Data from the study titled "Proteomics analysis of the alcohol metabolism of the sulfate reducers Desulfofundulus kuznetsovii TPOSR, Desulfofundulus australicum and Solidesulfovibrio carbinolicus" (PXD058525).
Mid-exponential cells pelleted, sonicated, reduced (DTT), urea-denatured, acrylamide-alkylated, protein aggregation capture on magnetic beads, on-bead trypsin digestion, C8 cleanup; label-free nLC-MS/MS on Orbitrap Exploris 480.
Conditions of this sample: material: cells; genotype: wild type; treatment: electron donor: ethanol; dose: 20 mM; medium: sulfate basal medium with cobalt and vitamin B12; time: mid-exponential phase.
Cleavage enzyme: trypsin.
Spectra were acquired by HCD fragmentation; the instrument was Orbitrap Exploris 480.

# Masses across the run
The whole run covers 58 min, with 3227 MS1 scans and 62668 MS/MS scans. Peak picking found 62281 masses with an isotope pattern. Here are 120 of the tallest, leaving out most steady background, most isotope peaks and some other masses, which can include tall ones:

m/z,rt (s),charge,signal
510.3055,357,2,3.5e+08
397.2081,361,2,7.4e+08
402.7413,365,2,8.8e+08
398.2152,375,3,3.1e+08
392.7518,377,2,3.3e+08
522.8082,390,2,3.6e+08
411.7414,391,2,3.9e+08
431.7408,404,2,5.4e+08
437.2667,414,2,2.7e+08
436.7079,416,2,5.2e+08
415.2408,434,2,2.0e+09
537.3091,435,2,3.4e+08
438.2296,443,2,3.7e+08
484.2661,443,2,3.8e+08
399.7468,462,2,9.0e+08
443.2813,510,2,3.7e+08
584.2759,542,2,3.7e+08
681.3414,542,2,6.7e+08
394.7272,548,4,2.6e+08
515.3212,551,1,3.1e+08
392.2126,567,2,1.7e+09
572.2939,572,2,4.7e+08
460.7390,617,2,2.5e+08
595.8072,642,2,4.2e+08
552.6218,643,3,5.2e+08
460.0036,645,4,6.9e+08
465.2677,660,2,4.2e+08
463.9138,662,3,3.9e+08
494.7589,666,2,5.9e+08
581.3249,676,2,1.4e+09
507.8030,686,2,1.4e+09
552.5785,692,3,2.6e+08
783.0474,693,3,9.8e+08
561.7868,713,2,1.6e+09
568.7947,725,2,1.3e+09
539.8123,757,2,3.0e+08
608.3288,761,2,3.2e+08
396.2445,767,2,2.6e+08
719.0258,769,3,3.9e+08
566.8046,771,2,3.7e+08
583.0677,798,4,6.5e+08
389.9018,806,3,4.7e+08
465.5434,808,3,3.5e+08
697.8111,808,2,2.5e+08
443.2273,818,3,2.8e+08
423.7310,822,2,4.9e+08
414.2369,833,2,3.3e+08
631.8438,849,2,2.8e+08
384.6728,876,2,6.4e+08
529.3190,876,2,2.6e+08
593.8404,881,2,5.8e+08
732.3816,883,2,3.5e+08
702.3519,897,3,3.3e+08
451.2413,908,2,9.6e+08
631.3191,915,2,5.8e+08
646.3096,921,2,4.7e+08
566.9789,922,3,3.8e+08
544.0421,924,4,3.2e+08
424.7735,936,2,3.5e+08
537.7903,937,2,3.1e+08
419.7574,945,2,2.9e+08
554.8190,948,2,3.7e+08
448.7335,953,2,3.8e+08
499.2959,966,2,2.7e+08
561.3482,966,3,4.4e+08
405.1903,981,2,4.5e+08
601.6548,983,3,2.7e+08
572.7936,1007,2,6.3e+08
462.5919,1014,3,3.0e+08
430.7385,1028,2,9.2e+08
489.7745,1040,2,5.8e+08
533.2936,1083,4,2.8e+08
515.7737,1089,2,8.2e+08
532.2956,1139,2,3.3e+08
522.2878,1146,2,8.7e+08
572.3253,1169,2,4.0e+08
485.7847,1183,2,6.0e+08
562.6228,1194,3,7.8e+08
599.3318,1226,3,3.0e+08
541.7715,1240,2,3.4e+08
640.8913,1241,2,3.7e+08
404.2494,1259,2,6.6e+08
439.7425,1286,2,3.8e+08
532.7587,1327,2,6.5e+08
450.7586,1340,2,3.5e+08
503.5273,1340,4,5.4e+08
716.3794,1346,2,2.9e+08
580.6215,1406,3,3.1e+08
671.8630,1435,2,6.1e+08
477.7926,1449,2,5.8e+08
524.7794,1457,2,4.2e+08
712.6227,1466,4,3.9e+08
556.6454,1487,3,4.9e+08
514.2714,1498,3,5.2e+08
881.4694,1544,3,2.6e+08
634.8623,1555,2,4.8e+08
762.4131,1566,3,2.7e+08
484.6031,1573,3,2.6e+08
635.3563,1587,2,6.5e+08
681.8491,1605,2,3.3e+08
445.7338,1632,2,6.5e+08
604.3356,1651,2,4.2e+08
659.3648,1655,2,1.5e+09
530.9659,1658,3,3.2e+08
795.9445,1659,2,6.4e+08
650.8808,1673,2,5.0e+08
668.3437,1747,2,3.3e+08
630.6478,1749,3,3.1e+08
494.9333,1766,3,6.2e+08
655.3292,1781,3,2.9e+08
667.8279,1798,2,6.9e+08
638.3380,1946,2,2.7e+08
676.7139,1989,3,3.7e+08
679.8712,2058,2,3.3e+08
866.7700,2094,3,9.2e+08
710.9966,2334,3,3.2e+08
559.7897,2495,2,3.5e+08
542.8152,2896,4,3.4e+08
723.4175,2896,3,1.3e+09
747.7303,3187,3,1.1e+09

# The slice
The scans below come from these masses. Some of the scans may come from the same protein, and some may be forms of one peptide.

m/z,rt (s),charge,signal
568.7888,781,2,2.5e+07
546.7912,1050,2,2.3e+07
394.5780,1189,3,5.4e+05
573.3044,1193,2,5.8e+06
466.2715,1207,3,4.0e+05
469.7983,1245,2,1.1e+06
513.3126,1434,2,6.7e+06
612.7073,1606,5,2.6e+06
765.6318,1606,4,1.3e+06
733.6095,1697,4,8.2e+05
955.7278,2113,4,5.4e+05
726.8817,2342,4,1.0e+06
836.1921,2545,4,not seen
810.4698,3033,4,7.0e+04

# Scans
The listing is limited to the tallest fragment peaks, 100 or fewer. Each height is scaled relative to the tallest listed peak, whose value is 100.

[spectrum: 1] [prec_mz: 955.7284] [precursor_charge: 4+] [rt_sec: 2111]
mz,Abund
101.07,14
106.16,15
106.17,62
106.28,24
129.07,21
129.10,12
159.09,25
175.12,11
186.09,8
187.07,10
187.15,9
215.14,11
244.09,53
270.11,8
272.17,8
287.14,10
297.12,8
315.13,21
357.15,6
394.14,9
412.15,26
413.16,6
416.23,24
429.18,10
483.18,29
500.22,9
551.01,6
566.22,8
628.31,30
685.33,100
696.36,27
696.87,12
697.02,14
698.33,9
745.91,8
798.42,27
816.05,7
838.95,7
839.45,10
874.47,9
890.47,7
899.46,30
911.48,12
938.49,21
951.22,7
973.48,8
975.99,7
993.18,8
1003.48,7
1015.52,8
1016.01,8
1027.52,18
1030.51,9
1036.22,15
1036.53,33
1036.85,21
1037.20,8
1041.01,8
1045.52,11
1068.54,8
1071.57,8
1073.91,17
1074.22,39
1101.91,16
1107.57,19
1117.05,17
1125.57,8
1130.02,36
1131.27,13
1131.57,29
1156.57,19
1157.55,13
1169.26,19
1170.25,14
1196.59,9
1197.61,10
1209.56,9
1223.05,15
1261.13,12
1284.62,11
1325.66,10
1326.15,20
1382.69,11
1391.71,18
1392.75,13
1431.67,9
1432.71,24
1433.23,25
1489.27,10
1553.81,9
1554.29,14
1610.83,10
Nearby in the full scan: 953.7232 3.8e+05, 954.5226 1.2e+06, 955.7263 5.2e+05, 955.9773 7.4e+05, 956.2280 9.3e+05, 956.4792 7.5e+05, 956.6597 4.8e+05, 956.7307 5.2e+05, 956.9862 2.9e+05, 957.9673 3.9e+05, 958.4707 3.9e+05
Fragment assignments: 175.12 [y1]; 272.17 [y2]; 416.23 [y4]; 628.31 [y6]; 685.33 [y7]; 798.42 [y8]; 899.46 [y9]; 1027.52 [y10]; 1156.57 [y11]; 1284.62 [y12]; 1431.67 [y13]; 1015.52 [y20++]; 1196.59 [y23++]; 1261.13 [y24++]; 1325.66 [y25++]; 1432.71 [y27++]; 1489.27 [y28++]; 993.18 [y28+++]; 1553.81 [y29++]; 1107.57 [y31+++]; 1169.26 [y33+++]; 129.07 [b2]; 244.09 [b3]; 315.13 [b4]; 429.18 [b5]; 500.22 [b6]; 1045.52 [b21++]; 297.12 [b4-H2O]; 412.15 [b5-NH3]; 483.18 [b6-NH3]; 1036.53 [b21-H2O++]; 101.07 [a2]; 287.14 [a4]; 951.22 [precursor-H2O++++]; 186.09 [int AN]; 187.07 [int AD]; 187.15 [int TL-CO]; 215.14 [int TL]; 270.11 [int GPD]; 357.15 [int PDGS]
Rank 1: GADANATLELTLEEAYKGGGKEVAFQEQTIGPDGSPR
Posterior probability: 99%
Protein: Molecular chaperone DnaJ (C3Y92_06820, A0A4V0YQN9, Solidesulfovibrio carbinolicus)

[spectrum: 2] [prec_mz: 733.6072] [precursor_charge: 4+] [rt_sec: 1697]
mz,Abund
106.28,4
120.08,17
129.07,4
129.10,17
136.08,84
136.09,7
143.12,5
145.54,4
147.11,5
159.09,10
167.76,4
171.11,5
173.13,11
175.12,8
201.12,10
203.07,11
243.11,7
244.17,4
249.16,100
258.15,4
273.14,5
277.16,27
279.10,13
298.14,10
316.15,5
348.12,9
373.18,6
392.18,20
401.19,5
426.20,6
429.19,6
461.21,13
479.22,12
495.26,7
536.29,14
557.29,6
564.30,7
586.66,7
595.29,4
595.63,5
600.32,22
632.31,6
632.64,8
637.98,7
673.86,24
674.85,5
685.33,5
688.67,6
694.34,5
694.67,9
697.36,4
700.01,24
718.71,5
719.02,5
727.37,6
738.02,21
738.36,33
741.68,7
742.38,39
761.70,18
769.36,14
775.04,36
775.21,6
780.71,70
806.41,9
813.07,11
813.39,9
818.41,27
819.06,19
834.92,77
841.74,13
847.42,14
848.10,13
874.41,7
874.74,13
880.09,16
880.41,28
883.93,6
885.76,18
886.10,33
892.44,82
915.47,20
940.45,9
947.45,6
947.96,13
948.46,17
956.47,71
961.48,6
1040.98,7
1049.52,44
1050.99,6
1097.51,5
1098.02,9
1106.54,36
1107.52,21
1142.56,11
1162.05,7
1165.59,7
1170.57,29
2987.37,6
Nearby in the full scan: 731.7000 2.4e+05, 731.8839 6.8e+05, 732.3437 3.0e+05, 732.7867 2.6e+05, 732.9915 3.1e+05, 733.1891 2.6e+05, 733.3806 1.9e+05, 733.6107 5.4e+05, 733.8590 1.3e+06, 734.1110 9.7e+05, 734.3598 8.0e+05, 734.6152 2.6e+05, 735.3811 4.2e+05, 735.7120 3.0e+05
Fragment assignments: 175.12 [y1]; 818.41 [y7]; 915.47 [y8]; 536.29 [y9++]; 600.32 [y10++]; 673.86 [y11++]; 742.38 [y12++]; 495.26 [y12+++]; 806.41 [y13++]; 834.92 [y14++]; 892.44 [y15++]; 595.29 [y15+++]; 956.47 [y16++]; 637.98 [y16+++]; 1049.52 [y17++]; 700.01 [y17+++]; 1106.54 [y18++]; 738.02 [y18+++]; 761.70 [y19+++]; 1170.57 [y20++]; 780.71 [y20+++]; 847.42 [y22+++]; 885.76 [y23+++]; 277.16 [b2]; 392.18 [b3]; 479.22 [b4]; 401.19 [y7-NH3++]; 883.93 [y15-NH3++]; 947.45 [y16-H2O++]; 947.96 [y16-NH3++]; 1040.98 [y17-NH3++]; 1098.02 [y18-NH3++]; 1162.05 [y20-NH3++]; 461.21 [b4-H2O]; 1097.51 [b19-NH3++]; 249.16 [a2]; 129.07 [int GA]; 143.12 [int LG-CO]; 171.11 [int LG]; 173.13 [int SL-CO]; 201.12 [int SL]; 203.07 [int DS]; 243.11 [int GAN]; 258.15 [int SLG]; 279.10 [int YD]; 298.14 [int DSL-H2O]; 316.15 [int DSL]; 373.18 [int DSLG]; 429.19 [int NWQ]; 120.08 [imm. F]; 136.08 [imm. Y]; 159.09 [imm. W]; 738.36 [y18+++ 13C]; 886.10 [y23+++ 13C]; 948.46 [y16-NH3++ 13C]
Rank 1: LYDSLGANWQDGQHFQRPPGFENVR
Posterior probability: 99%
Protein: Molecular chaperone DnaJ (C3Y92_06820, A0A4V0YQN9, Solidesulfovibrio carbinolicus)

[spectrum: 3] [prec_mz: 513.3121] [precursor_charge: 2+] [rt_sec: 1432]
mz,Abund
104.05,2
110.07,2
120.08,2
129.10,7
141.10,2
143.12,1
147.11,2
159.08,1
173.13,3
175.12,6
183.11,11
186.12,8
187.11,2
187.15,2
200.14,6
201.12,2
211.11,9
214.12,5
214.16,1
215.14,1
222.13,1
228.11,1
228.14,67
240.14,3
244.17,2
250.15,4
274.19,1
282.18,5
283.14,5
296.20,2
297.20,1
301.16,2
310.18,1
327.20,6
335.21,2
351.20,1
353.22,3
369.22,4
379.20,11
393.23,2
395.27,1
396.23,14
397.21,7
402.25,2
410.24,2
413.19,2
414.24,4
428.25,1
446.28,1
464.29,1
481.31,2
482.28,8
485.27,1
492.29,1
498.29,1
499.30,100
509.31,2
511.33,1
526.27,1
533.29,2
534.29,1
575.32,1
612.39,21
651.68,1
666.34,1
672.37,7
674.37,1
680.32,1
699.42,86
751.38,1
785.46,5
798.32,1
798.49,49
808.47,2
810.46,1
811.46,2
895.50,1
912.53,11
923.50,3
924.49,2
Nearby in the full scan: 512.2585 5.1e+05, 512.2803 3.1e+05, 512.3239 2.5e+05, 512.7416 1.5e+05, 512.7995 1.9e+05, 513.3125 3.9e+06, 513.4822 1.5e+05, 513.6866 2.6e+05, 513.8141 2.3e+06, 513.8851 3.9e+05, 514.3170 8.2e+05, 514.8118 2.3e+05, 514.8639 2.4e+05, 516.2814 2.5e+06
Fragment assignments: 175.12 [y1]; 274.19 [y2]; 402.25 [y4]; 499.30 [y5]; 250.15 [y5++]; 612.39 [y6]; 699.42 [y7]; 798.49 [y8]; 912.53 [y9]; 228.14 [b2]; 327.20 [b3]; 414.24 [b4]; 482.28 [y5-NH3]; 895.50 [y9-NH3]; 211.11 [b2-NH3]; 310.18 [b3-NH3]; 396.23 [b4-H2O]; 397.21 [b4-NH3]; 509.31 [b5-H2O]; 200.14 [a2]; 173.13 [int SI-CO]; 183.11 [int SI-H2O]; 186.12 [int NV-CO]; 187.11 [int VS]; 201.12 [int SI]; 214.12 [int NV]; 282.18 [int IPA]; 369.22 [int SIPA]
Rank 1: LNVSIPAGVR
Posterior probability: 99%
Protein: Molecular chaperone DnaJ (C3Y92_06820, A0A4V0YQN9, Solidesulfovibrio carbinolicus)

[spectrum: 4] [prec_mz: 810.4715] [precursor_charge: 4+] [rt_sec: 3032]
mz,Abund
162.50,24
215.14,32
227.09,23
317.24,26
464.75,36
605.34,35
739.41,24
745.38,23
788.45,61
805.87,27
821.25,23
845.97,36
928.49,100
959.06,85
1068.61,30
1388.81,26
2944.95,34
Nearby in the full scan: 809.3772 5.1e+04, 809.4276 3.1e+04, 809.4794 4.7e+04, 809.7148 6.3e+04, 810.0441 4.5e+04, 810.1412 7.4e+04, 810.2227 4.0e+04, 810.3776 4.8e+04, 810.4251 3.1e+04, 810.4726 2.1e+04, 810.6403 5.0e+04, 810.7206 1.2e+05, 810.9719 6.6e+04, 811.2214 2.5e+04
Fragment assignments: 928.49 [y9]; 464.75 [y9++]; 605.34 [y12++]; 788.45 [b14++]; 959.06 [b17++]
Rank 1: ILPHALFKLEEANVILDLPLAPWEAALGGK
Posterior probability: 60%
Protein: Molecular chaperone DnaJ (C3Y92_06820, A0A4V0YQN9, Solidesulfovibrio carbinolicus), if the peptide is right

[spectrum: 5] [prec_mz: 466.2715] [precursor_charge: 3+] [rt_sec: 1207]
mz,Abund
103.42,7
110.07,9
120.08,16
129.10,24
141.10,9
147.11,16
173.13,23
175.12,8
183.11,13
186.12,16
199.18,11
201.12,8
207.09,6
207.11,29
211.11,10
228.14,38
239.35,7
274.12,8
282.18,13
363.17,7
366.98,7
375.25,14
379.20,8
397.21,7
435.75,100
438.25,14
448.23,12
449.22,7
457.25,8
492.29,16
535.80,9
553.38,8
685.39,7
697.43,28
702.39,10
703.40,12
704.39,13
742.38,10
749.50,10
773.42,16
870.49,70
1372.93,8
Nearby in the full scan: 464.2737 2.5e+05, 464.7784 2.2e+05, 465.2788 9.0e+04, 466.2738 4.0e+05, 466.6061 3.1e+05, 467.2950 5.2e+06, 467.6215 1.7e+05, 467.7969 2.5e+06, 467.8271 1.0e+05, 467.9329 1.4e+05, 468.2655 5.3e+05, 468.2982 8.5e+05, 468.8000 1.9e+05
Relative to scan 3, this peptide measures about 371.18 Da heavier. The peaks in common include scan 3's b2. Shifted by that mass, divided by the ion's charge: scan 3's y4 to 773.42 (y8 here), y5 to 870.49 (y9 here), y5++ to 435.75 (y9++ here).
Fragment assignments: 147.11 [y1]; 702.39 [y7]; 773.42 [y8]; 870.49 [y9]; 435.75 [y9++]; 492.29 [y10++]; 535.80 [y11++]; 228.14 [b2]; 129.10 [y1-H2O]; 201.12 [y2-NH3]; 211.11 [b2-NH3]; 397.21 [b4-NH3]; 282.18 [int IPA]
Rank 1: LNVSIPAGVRDGAK
Posterior probability: 99%
Protein: Molecular chaperone DnaJ (C3Y92_06820, A0A4V0YQN9, Solidesulfovibrio carbinolicus)

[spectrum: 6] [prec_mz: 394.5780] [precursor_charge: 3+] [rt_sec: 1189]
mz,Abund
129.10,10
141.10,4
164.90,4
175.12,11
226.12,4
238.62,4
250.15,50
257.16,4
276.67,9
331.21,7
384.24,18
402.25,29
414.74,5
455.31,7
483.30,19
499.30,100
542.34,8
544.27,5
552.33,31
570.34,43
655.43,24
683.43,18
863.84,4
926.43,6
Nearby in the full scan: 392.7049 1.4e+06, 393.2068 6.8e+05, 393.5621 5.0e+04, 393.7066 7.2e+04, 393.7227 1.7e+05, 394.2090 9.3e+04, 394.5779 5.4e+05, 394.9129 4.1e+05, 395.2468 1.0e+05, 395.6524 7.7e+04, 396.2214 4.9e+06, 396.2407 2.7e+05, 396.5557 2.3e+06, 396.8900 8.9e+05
Compared with scan 3, this peptide measures about 156.10 Da heavier. Shared peaks include scan 3's y1, y4, y5 and y5++. Moved by the same mass: scan 3's b2 to 384.24 (b3 here), b3 to 483.30 (b4 here), b4 to 570.34 (b5 here).
Fragment assignments: 175.12 [y1]; 331.21 [y3]; 402.25 [y4]; 499.30 [y5]; 250.15 [y5++]; 384.24 [b3]; 483.30 [b4]; 570.34 [b5]; 683.43 [b6]; 257.16 [y2-NH3]; 552.33 [b5-H2O]; 276.67 [b5-H2O++]; 455.31 [a4]; 542.34 [a5]; 655.43 [a6]; 226.12 [int PAG]
Rank 1: RLNVSIPAGVR
Posterior probability: 99%
Protein: Molecular chaperone DnaJ (C3Y92_06820, A0A4V0YQN9, Solidesulfovibrio carbinolicus)

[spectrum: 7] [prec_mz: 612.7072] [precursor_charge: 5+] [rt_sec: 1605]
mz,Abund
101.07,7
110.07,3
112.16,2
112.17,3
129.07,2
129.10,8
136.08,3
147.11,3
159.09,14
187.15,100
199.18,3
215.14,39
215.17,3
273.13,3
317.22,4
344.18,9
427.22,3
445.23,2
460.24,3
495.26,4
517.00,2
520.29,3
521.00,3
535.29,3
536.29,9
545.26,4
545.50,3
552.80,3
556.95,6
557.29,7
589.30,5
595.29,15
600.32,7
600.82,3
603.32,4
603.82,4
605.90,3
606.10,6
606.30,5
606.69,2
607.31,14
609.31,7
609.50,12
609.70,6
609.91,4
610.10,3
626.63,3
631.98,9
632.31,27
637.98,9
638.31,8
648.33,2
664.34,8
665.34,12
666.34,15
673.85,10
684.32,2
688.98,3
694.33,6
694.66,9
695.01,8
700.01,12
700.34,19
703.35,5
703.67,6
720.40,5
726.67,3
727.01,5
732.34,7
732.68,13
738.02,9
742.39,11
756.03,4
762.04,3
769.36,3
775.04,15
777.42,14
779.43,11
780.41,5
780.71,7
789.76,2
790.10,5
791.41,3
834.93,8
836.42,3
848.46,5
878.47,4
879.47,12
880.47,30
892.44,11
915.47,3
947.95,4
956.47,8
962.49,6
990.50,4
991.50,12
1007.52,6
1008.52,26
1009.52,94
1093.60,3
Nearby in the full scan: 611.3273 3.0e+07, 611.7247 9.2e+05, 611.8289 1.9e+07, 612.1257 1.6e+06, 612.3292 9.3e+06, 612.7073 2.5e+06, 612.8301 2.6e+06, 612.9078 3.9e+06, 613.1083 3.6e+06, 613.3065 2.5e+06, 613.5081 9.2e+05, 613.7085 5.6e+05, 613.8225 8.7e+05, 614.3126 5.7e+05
Relative to scan 2, this peptide measures about 128.10 Da heavier. Shared peaks include that scan's y14++, y15++, y15+++, y16++, y16+++, y17+++, y18+++ and y20+++. Moved by the same mass: scan 2's b3 to 520.29 (b4 here), b4 to 607.31 (b5 here).
Fragment assignments: 664.34 [y5]; 915.47 [y8]; 536.29 [y9++]; 600.32 [y10++]; 673.85 [y11++]; 742.39 [y12++]; 495.26 [y12+++]; 834.93 [y14++]; 556.95 [y14+++]; 892.44 [y15++]; 595.29 [y15+++]; 956.47 [y16++]; 637.98 [y16+++]; 700.01 [y17+++]; 738.02 [y18+++]; 780.71 [y20+++]; 520.29 [b4]; 607.31 [b5]; 720.40 [b6]; 777.42 [b7]; 848.46 [b8]; 962.49 [b9]; 703.35 [y6-H2O]; 665.34 [y11-NH3++]; 947.95 [y16-NH3++]; 589.30 [b5-H2O]; 609.31 [precursor-NH3^5]; 101.07 [imm. Q]; 110.07 [imm. H]; 136.08 [imm. Y]; 159.09 [imm. W]; 557.29 [y14+++ 13C]; 700.34 [y17+++ 13C]
Rank 1: KLYDSLGANWQDGQHFQRPPGFENVR
Posterior probability: 99%
Protein: Molecular chaperone DnaJ (C3Y92_06820, A0A4V0YQN9, Solidesulfovibrio carbinolicus)
Likely interfering peptide: TIETIESMGLK, 2+, precursor 611.33. Ions: 147.11 [y1]; 215.14 [b2]; 317.22 [y3]; 344.18 [b3]; 445.23 [b4]; 878.47 [y8]; 1007.52 [y9]

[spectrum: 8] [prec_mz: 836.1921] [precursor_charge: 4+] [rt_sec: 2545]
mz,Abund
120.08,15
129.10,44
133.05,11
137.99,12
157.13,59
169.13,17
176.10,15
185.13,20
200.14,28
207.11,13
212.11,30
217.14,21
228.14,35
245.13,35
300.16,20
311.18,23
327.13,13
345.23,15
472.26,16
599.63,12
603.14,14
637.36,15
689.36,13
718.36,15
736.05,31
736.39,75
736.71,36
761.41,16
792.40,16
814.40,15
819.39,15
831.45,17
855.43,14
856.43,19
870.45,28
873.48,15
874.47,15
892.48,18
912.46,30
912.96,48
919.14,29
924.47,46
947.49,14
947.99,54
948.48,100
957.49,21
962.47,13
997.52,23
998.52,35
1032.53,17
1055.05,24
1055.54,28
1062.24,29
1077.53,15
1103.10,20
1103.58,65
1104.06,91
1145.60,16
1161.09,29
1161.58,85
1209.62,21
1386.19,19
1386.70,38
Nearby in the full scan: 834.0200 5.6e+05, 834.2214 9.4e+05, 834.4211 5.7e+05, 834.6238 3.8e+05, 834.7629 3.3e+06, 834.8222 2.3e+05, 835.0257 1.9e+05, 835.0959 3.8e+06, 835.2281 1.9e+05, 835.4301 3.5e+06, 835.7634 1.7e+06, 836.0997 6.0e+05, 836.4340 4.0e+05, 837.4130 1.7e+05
Fragment assignments: 718.36 [y6]; 819.39 [y7]; 1032.53 [y10]; 1145.60 [y11]; 637.36 [y12++]; 1386.19 [y25++]; 924.47 [y25+++]; 957.49 [y26+++]; 245.13 [b2]; 472.26 [b4]; 217.14 [a2]; 120.08 [imm. F]; 1386.70 [y25++ 13C]
Rank 1: LMVQVPASVSDEQKQLWEKLAAATPDFSPR
Posterior probability: 70%
Protein: Molecular chaperone DnaJ (C3Y92_06820, A0A4V0YQN9, Solidesulfovibrio carbinolicus), if the peptide is right

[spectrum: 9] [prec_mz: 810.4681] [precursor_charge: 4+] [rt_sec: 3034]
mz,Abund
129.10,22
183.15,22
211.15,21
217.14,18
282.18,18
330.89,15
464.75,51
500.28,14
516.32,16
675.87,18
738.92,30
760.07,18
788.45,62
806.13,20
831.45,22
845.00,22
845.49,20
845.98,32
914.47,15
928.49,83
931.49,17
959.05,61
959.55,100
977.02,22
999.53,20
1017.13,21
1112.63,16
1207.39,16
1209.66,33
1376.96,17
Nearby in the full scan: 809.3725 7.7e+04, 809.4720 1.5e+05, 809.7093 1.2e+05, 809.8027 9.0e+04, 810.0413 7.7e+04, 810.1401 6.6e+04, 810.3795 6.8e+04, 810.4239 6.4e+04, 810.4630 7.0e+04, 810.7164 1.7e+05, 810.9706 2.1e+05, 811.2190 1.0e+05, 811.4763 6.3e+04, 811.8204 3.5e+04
Fragment assignments: 516.32 [y6]; 831.45 [y8]; 928.49 [y9]; 464.75 [y9++]; 999.53 [y10]; 500.28 [y10++]; 1112.63 [y11]; 1209.66 [y12]; 738.92 [b13++]; 788.45 [b14++]; 845.00 [b15++]; 959.05 [b17++]; 129.10 [y1-H2O]; 183.15 [int LP-CO]; 211.15 [int LP]; 282.18 [int PLA]; 959.55 [b17++ 13C]
Rank 1: ILPHALFKLEEANVILDLPLAPWEAALGGK
Posterior probability: 90%
Protein: Molecular chaperone DnaJ (C3Y92_06820, A0A4V0YQN9, Solidesulfovibrio carbinolicus)

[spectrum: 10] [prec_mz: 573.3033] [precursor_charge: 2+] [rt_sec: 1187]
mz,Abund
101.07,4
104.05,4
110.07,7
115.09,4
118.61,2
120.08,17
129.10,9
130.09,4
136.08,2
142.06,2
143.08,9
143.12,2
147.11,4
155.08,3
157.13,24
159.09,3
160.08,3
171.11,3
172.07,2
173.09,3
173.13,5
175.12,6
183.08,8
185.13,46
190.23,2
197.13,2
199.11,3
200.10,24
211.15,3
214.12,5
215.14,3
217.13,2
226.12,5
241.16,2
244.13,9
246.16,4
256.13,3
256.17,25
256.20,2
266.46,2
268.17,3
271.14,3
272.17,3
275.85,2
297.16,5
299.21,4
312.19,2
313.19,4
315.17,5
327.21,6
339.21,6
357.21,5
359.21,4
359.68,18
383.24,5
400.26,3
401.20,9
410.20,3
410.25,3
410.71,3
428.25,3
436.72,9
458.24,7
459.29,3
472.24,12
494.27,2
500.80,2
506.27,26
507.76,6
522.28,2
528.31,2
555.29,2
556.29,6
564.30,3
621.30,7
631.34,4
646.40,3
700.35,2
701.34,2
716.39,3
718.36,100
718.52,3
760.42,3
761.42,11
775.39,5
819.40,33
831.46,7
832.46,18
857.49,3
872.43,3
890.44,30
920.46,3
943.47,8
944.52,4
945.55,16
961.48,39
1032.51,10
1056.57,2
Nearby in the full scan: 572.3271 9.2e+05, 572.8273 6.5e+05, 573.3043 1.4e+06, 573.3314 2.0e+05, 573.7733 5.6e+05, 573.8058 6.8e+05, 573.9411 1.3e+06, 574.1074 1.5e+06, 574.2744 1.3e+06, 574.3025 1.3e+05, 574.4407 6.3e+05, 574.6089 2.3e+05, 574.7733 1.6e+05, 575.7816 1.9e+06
Fragment assignments: 175.12 [y1]; 272.17 [y2]; 359.21 [y3]; 506.27 [y4]; 621.30 [y5]; 718.36 [y6]; 359.68 [y6++]; 819.40 [y7]; 890.44 [y8]; 961.48 [y9]; 1032.51 [y10]; 185.13 [b2]; 256.17 [b3]; 327.21 [b4]; 428.25 [b5]; 700.35 [y6-H2O]; 401.20 [y7-H2O++]; 872.43 [y8-H2O]; 436.72 [y8-H2O++]; 943.47 [y9-H2O]; 472.24 [y9-H2O++]; 507.76 [y10-H2O++]; 157.13 [a2]; 299.21 [a4]; 400.26 [a5]; 564.30 [precursor-H2O++]; 115.09 [int AA-CO]; 143.08 [int AA]; 155.08 [int AT-H2O]; 171.11 [int TP-CO]; 173.09 [int AT]; 199.11 [int TP]; 214.12 [int AAA]; 226.12 [int AAT-H2O]; 244.13 [int AAT]; 315.17 [int AAAT]; 120.08 [imm. F]
Rank 1: LAAATPDFSPR
Posterior probability: 99%
Protein: Molecular chaperone DnaJ (C3Y92_06820, A0A4V0YQN9, Solidesulfovibrio carbinolicus)
Likely interfering peptide: AQLADSVVAAAK, 2+, precursor 572.32. Ions: 147.11 [y1]; 200.10 [b2]; 313.19 [b3]; 459.29 [y5]; 760.42 [y8]; 831.46 [y9]

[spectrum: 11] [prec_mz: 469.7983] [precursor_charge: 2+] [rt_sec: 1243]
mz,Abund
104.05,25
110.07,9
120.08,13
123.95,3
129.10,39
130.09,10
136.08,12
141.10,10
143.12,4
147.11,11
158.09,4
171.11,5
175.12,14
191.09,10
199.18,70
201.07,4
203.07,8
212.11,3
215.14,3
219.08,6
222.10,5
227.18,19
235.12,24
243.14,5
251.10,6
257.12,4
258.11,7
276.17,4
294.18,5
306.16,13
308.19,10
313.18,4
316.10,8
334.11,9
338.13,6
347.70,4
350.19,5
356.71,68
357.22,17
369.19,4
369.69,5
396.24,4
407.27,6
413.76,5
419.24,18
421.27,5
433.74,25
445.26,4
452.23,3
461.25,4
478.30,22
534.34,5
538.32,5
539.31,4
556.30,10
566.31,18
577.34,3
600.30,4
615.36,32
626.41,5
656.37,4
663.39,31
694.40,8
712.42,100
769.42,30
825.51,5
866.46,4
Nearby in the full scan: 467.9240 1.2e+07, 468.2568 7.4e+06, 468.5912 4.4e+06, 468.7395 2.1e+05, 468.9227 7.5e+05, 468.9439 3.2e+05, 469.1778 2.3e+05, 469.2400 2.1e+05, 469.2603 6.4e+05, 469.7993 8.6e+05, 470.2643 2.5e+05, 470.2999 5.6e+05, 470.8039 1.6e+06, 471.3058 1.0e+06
Fragment assignments: 147.11 [y1]; 294.18 [y2]; 407.27 [y3]; 478.30 [y4]; 615.36 [y5]; 308.19 [y5++]; 712.42 [y6]; 356.71 [y6++]; 825.51 [y7]; 227.18 [b2]; 129.10 [y1-H2O]; 130.09 [y1-NH3]; 276.17 [y2-H2O]; 199.18 [a2]; 235.12 [int PH]; 306.16 [int PHA]; 419.24 [int LPHA]; 566.31 [int PHALF]; 110.07 [imm. H]; 120.08 [imm. F]
Rank 1: ILPHALFK
Posterior probability: 99%
Protein: Molecular chaperone DnaJ (C3Y92_06820, A0A4V0YQN9, Solidesulfovibrio carbinolicus)

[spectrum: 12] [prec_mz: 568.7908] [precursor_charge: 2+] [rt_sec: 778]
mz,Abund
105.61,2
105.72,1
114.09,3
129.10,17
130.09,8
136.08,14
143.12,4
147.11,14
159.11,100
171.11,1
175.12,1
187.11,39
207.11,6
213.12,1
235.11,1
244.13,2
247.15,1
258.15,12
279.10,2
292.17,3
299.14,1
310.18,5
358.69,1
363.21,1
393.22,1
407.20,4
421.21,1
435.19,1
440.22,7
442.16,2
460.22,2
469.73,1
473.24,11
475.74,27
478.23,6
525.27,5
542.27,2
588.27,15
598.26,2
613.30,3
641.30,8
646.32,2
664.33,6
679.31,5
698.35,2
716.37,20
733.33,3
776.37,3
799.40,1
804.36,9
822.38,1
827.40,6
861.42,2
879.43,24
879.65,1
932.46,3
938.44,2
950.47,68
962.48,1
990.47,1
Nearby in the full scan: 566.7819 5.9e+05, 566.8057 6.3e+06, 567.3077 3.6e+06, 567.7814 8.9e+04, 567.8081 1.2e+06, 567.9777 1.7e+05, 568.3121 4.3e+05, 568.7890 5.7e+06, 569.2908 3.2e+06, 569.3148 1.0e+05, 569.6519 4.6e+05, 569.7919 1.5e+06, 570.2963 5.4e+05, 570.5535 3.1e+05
Fragment assignments: 147.11 [y1]; 310.18 [y2]; 473.24 [y3]; 588.27 [y4]; 716.37 [y5]; 358.69 [y5++]; 879.43 [y6]; 440.22 [y6++]; 950.47 [y7]; 475.74 [y7++]; 525.27 [y8++]; 187.11 [b2]; 258.15 [b3]; 421.21 [b4]; 664.33 [b6]; 827.40 [b7]; 990.47 [b8]; 129.10 [y1-H2O]; 130.09 [y1-NH3]; 292.17 [y2-H2O]; 698.35 [y5-H2O]; 861.42 [y6-H2O]; 932.46 [y7-H2O]; 646.32 [b6-H2O]; 159.11 [a2]; 393.22 [a4]; 799.40 [a7]; 143.12 [int VA-CO]; 171.11 [int VA]; 207.11 [int AY-CO]; 235.11 [int AY]; 244.13 [int KD]; 279.10 [int DY]; 363.21 [int AYK]; 407.20 [int YKD]; 442.16 [int DYY]; 478.23 [int AYKD]; 136.08 [imm. Y]
Rank 1: SVAYKDYYK
Posterior probability: 99%
Protein: Molecular chaperone DnaJ (C3Y92_06820, A0A4V0YQN9, Solidesulfovibrio carbinolicus)

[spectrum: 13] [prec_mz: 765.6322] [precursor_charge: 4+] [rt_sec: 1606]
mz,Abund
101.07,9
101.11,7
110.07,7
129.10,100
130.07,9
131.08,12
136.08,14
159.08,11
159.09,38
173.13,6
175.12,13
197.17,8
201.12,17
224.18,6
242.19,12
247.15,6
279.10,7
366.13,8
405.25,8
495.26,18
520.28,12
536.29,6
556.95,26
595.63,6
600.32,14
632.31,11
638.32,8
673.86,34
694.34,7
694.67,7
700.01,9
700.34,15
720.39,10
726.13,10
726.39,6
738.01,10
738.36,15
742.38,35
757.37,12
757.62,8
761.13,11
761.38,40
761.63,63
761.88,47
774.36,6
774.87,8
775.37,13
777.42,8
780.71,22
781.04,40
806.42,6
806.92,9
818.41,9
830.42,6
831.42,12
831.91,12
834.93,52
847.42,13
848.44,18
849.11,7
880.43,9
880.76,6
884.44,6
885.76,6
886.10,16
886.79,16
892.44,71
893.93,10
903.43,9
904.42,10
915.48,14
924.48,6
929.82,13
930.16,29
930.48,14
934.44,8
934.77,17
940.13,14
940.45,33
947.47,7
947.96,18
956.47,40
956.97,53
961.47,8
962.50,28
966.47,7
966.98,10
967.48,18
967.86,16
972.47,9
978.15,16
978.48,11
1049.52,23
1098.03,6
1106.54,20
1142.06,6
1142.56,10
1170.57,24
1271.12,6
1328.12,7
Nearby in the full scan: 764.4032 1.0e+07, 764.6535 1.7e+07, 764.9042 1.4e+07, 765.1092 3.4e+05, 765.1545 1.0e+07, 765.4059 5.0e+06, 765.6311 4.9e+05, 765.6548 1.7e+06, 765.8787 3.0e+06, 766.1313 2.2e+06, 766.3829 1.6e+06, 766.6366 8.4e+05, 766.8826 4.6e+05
Same neutral mass as scan 7, at another charge and at about the same time. Recurring here: scan 7's y12+++, y14++, y14+++, y15++, y16++, y17+++, y18+++ and y20+++.
Fragment assignments: 175.12 [y1]; 818.41 [y7]; 915.48 [y8]; 536.29 [y9++]; 600.32 [y10++]; 673.86 [y11++]; 742.38 [y12++]; 495.26 [y12+++]; 806.42 [y13++]; 834.93 [y14++]; 556.95 [y14+++]; 892.44 [y15++]; 956.47 [y16++]; 1049.52 [y17++]; 700.01 [y17+++]; 1106.54 [y18++]; 738.01 [y18+++]; 1142.06 [y19++]; 1170.57 [y20++]; 780.71 [y20+++]; 847.42 [y22+++]; 1328.12 [y23++]; 885.76 [y23+++]; 940.13 [y24+++]; 242.19 [b2]; 405.25 [b3]; 520.28 [b4]; 720.39 [b6]; 777.42 [b7]; 848.44 [b8]; 962.50 [b9]; 947.47 [y16-H2O++]; 947.96 [y16-NH3++]; 1098.03 [y18-NH3++]; 224.18 [b2-H2O]; 831.42 [b8-NH3]; 101.11 [a1]; 761.13 [precursor-H2O++++]; 761.38 [precursor-NH3++++]; 173.13 [int SL-CO]; 201.12 [int SL]; 279.10 [int YD]; 366.13 [int YDS]; 101.07 [imm. Q]; 110.07 [imm. H]; 136.08 [imm. Y]; 159.09 [imm. W]; 700.34 [y17+++ 13C]; 761.63 [precursor-NH3++++ 13C]; 761.88 [precursor-NH3++++ 13C2]; 781.04 [y20+++ 13C]; 806.92 [y13++ 13C]; 956.97 [y16++ 13C]; 1142.56 [y19++ 13C]
Rank 1: KLYDSLGANWQDGQHFQRPPGFENVR
Posterior probability: 99%
Protein: Molecular chaperone DnaJ (C3Y92_06820, A0A4V0YQN9, Solidesulfovibrio carbinolicus)

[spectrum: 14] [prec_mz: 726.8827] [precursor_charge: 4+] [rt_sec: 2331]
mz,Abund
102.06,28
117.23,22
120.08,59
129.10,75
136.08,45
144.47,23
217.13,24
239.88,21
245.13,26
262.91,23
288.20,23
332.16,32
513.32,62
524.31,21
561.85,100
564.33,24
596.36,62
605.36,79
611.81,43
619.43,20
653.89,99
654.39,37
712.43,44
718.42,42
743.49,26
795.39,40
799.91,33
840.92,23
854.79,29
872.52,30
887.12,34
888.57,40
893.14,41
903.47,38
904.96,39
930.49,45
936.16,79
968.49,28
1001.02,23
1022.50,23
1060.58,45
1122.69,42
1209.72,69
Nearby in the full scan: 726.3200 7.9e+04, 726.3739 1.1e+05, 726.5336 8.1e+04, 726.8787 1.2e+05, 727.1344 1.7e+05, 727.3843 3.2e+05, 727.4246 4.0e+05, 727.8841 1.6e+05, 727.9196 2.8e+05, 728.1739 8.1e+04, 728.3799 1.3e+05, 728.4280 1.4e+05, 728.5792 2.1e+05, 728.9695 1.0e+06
Fragment assignments: no ion series assigned
Rank 1: no confident match

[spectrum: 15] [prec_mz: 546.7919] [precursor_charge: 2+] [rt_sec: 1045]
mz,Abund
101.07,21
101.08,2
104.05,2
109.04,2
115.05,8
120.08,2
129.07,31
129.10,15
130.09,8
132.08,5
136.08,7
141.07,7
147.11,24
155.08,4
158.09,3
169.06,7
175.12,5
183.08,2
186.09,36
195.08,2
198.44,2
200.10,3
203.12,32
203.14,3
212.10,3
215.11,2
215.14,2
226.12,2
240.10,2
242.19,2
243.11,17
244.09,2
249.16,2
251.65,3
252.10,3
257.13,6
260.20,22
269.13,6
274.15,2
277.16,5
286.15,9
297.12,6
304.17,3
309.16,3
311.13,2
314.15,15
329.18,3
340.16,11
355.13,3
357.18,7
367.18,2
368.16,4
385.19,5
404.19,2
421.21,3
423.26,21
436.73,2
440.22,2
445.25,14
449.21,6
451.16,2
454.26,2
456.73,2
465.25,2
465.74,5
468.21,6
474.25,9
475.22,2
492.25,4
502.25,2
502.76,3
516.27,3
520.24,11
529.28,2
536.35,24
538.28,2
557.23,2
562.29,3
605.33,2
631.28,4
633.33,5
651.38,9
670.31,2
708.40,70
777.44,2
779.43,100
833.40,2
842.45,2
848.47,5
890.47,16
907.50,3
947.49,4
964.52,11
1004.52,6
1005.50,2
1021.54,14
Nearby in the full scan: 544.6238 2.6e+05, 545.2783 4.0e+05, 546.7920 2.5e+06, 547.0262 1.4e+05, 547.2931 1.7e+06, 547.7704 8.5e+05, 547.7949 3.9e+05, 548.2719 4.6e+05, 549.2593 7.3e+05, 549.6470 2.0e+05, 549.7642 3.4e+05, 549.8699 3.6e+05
Fragment assignments: 147.11 [y1]; 260.20 [y2]; 423.26 [y3]; 536.35 [y4]; 651.38 [y5]; 708.40 [y6]; 779.43 [y7]; 454.26 [y8++]; 964.52 [y9]; 1021.54 [y10]; 129.07 [b2]; 186.09 [b3]; 314.15 [b4]; 385.19 [b5]; 557.23 [b7]; 670.31 [b8]; 129.10 [y1-H2O]; 130.09 [y1-NH3]; 242.19 [y2-H2O]; 890.47 [y8-NH3]; 445.25 [y8-H2O++]; 947.49 [y9-NH3]; 474.25 [y9-NH3++]; 1004.52 [y10-NH3]; 502.76 [y10-NH3++]; 297.12 [b4-NH3]; 367.18 [b5-H2O]; 368.16 [b5-NH3]; 101.07 [a2]; 158.09 [a3]; 538.28 [precursor-NH3++]; 115.05 [int GG]; 200.10 [int QA]; 243.11 [int GGQ]; 244.09 [int AGD]; 249.16 [int LY-CO]; 257.13 [int GQA]; 277.16 [int LY]; 449.21 [int GDLY]; 136.08 [imm. Y]
Rank 1: AGGQAGDLYLK
Posterior probability: 99%
Protein: Molecular chaperone DnaJ (C3Y92_06820, A0A4V0YQN9, Solidesulfovibrio carbinolicus)

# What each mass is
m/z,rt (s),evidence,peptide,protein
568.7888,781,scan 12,SVAYKDYYK,Molecular chaperone DnaJ (A0A4V0YQN9)
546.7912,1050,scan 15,AGGQAGDLYLK,Molecular chaperone DnaJ (A0A4V0YQN9)
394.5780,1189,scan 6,RLNVSIPAGVR,Molecular chaperone DnaJ (A0A4V0YQN9)
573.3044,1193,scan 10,LAAATPDFSPR,Molecular chaperone DnaJ (A0A4V0YQN9)
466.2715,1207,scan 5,LNVSIPAGVRDGAK,Molecular chaperone DnaJ (A0A4V0YQN9)
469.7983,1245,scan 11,ILPHALFK,Molecular chaperone DnaJ (A0A4V0YQN9)
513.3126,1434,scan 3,LNVSIPAGVR,Molecular chaperone DnaJ (A0A4V0YQN9)
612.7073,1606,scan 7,KLYDSLGANWQDGQHFQRPPGFENVR,Molecular chaperone DnaJ (A0A4V0YQN9)
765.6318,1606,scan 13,KLYDSLGANWQDGQHFQRPPGFENVR,Molecular chaperone DnaJ (A0A4V0YQN9)
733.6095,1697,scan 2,LYDSLGANWQDGQHFQRPPGFENVR,Molecular chaperone DnaJ (A0A4V0YQN9)
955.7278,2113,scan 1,GADANATLELTLEEAYKGGGKEVAFQEQTIGPDGSPR,Molecular chaperone DnaJ (A0A4V0YQN9)
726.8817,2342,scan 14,unlabelled,-
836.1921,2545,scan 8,LMVQVPASVSDEQKQLWEKLAAATPDFSPR (uncertain),"Molecular chaperone DnaJ (A0A4V0YQN9), if the peptide is right"
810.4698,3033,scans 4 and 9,ILPHALFKLEEANVILDLPLAPWEAALGGK,Molecular chaperone DnaJ (A0A4V0YQN9)

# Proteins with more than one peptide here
- Scans 1, 2, 3, 5, 6, 7, 9, 10, 11, 12, 13 and 15: 11 peptides of Molecular chaperone DnaJ (C3Y92_06820, A0A4V0YQN9, Solidesulfovibrio carbinolicus). These scans cover residues 2-10, 66-91, 158-194, 199-213, 225-235, 238-267 and 330-340 of its 342 residues. Scans 4 and 8 may belong here too.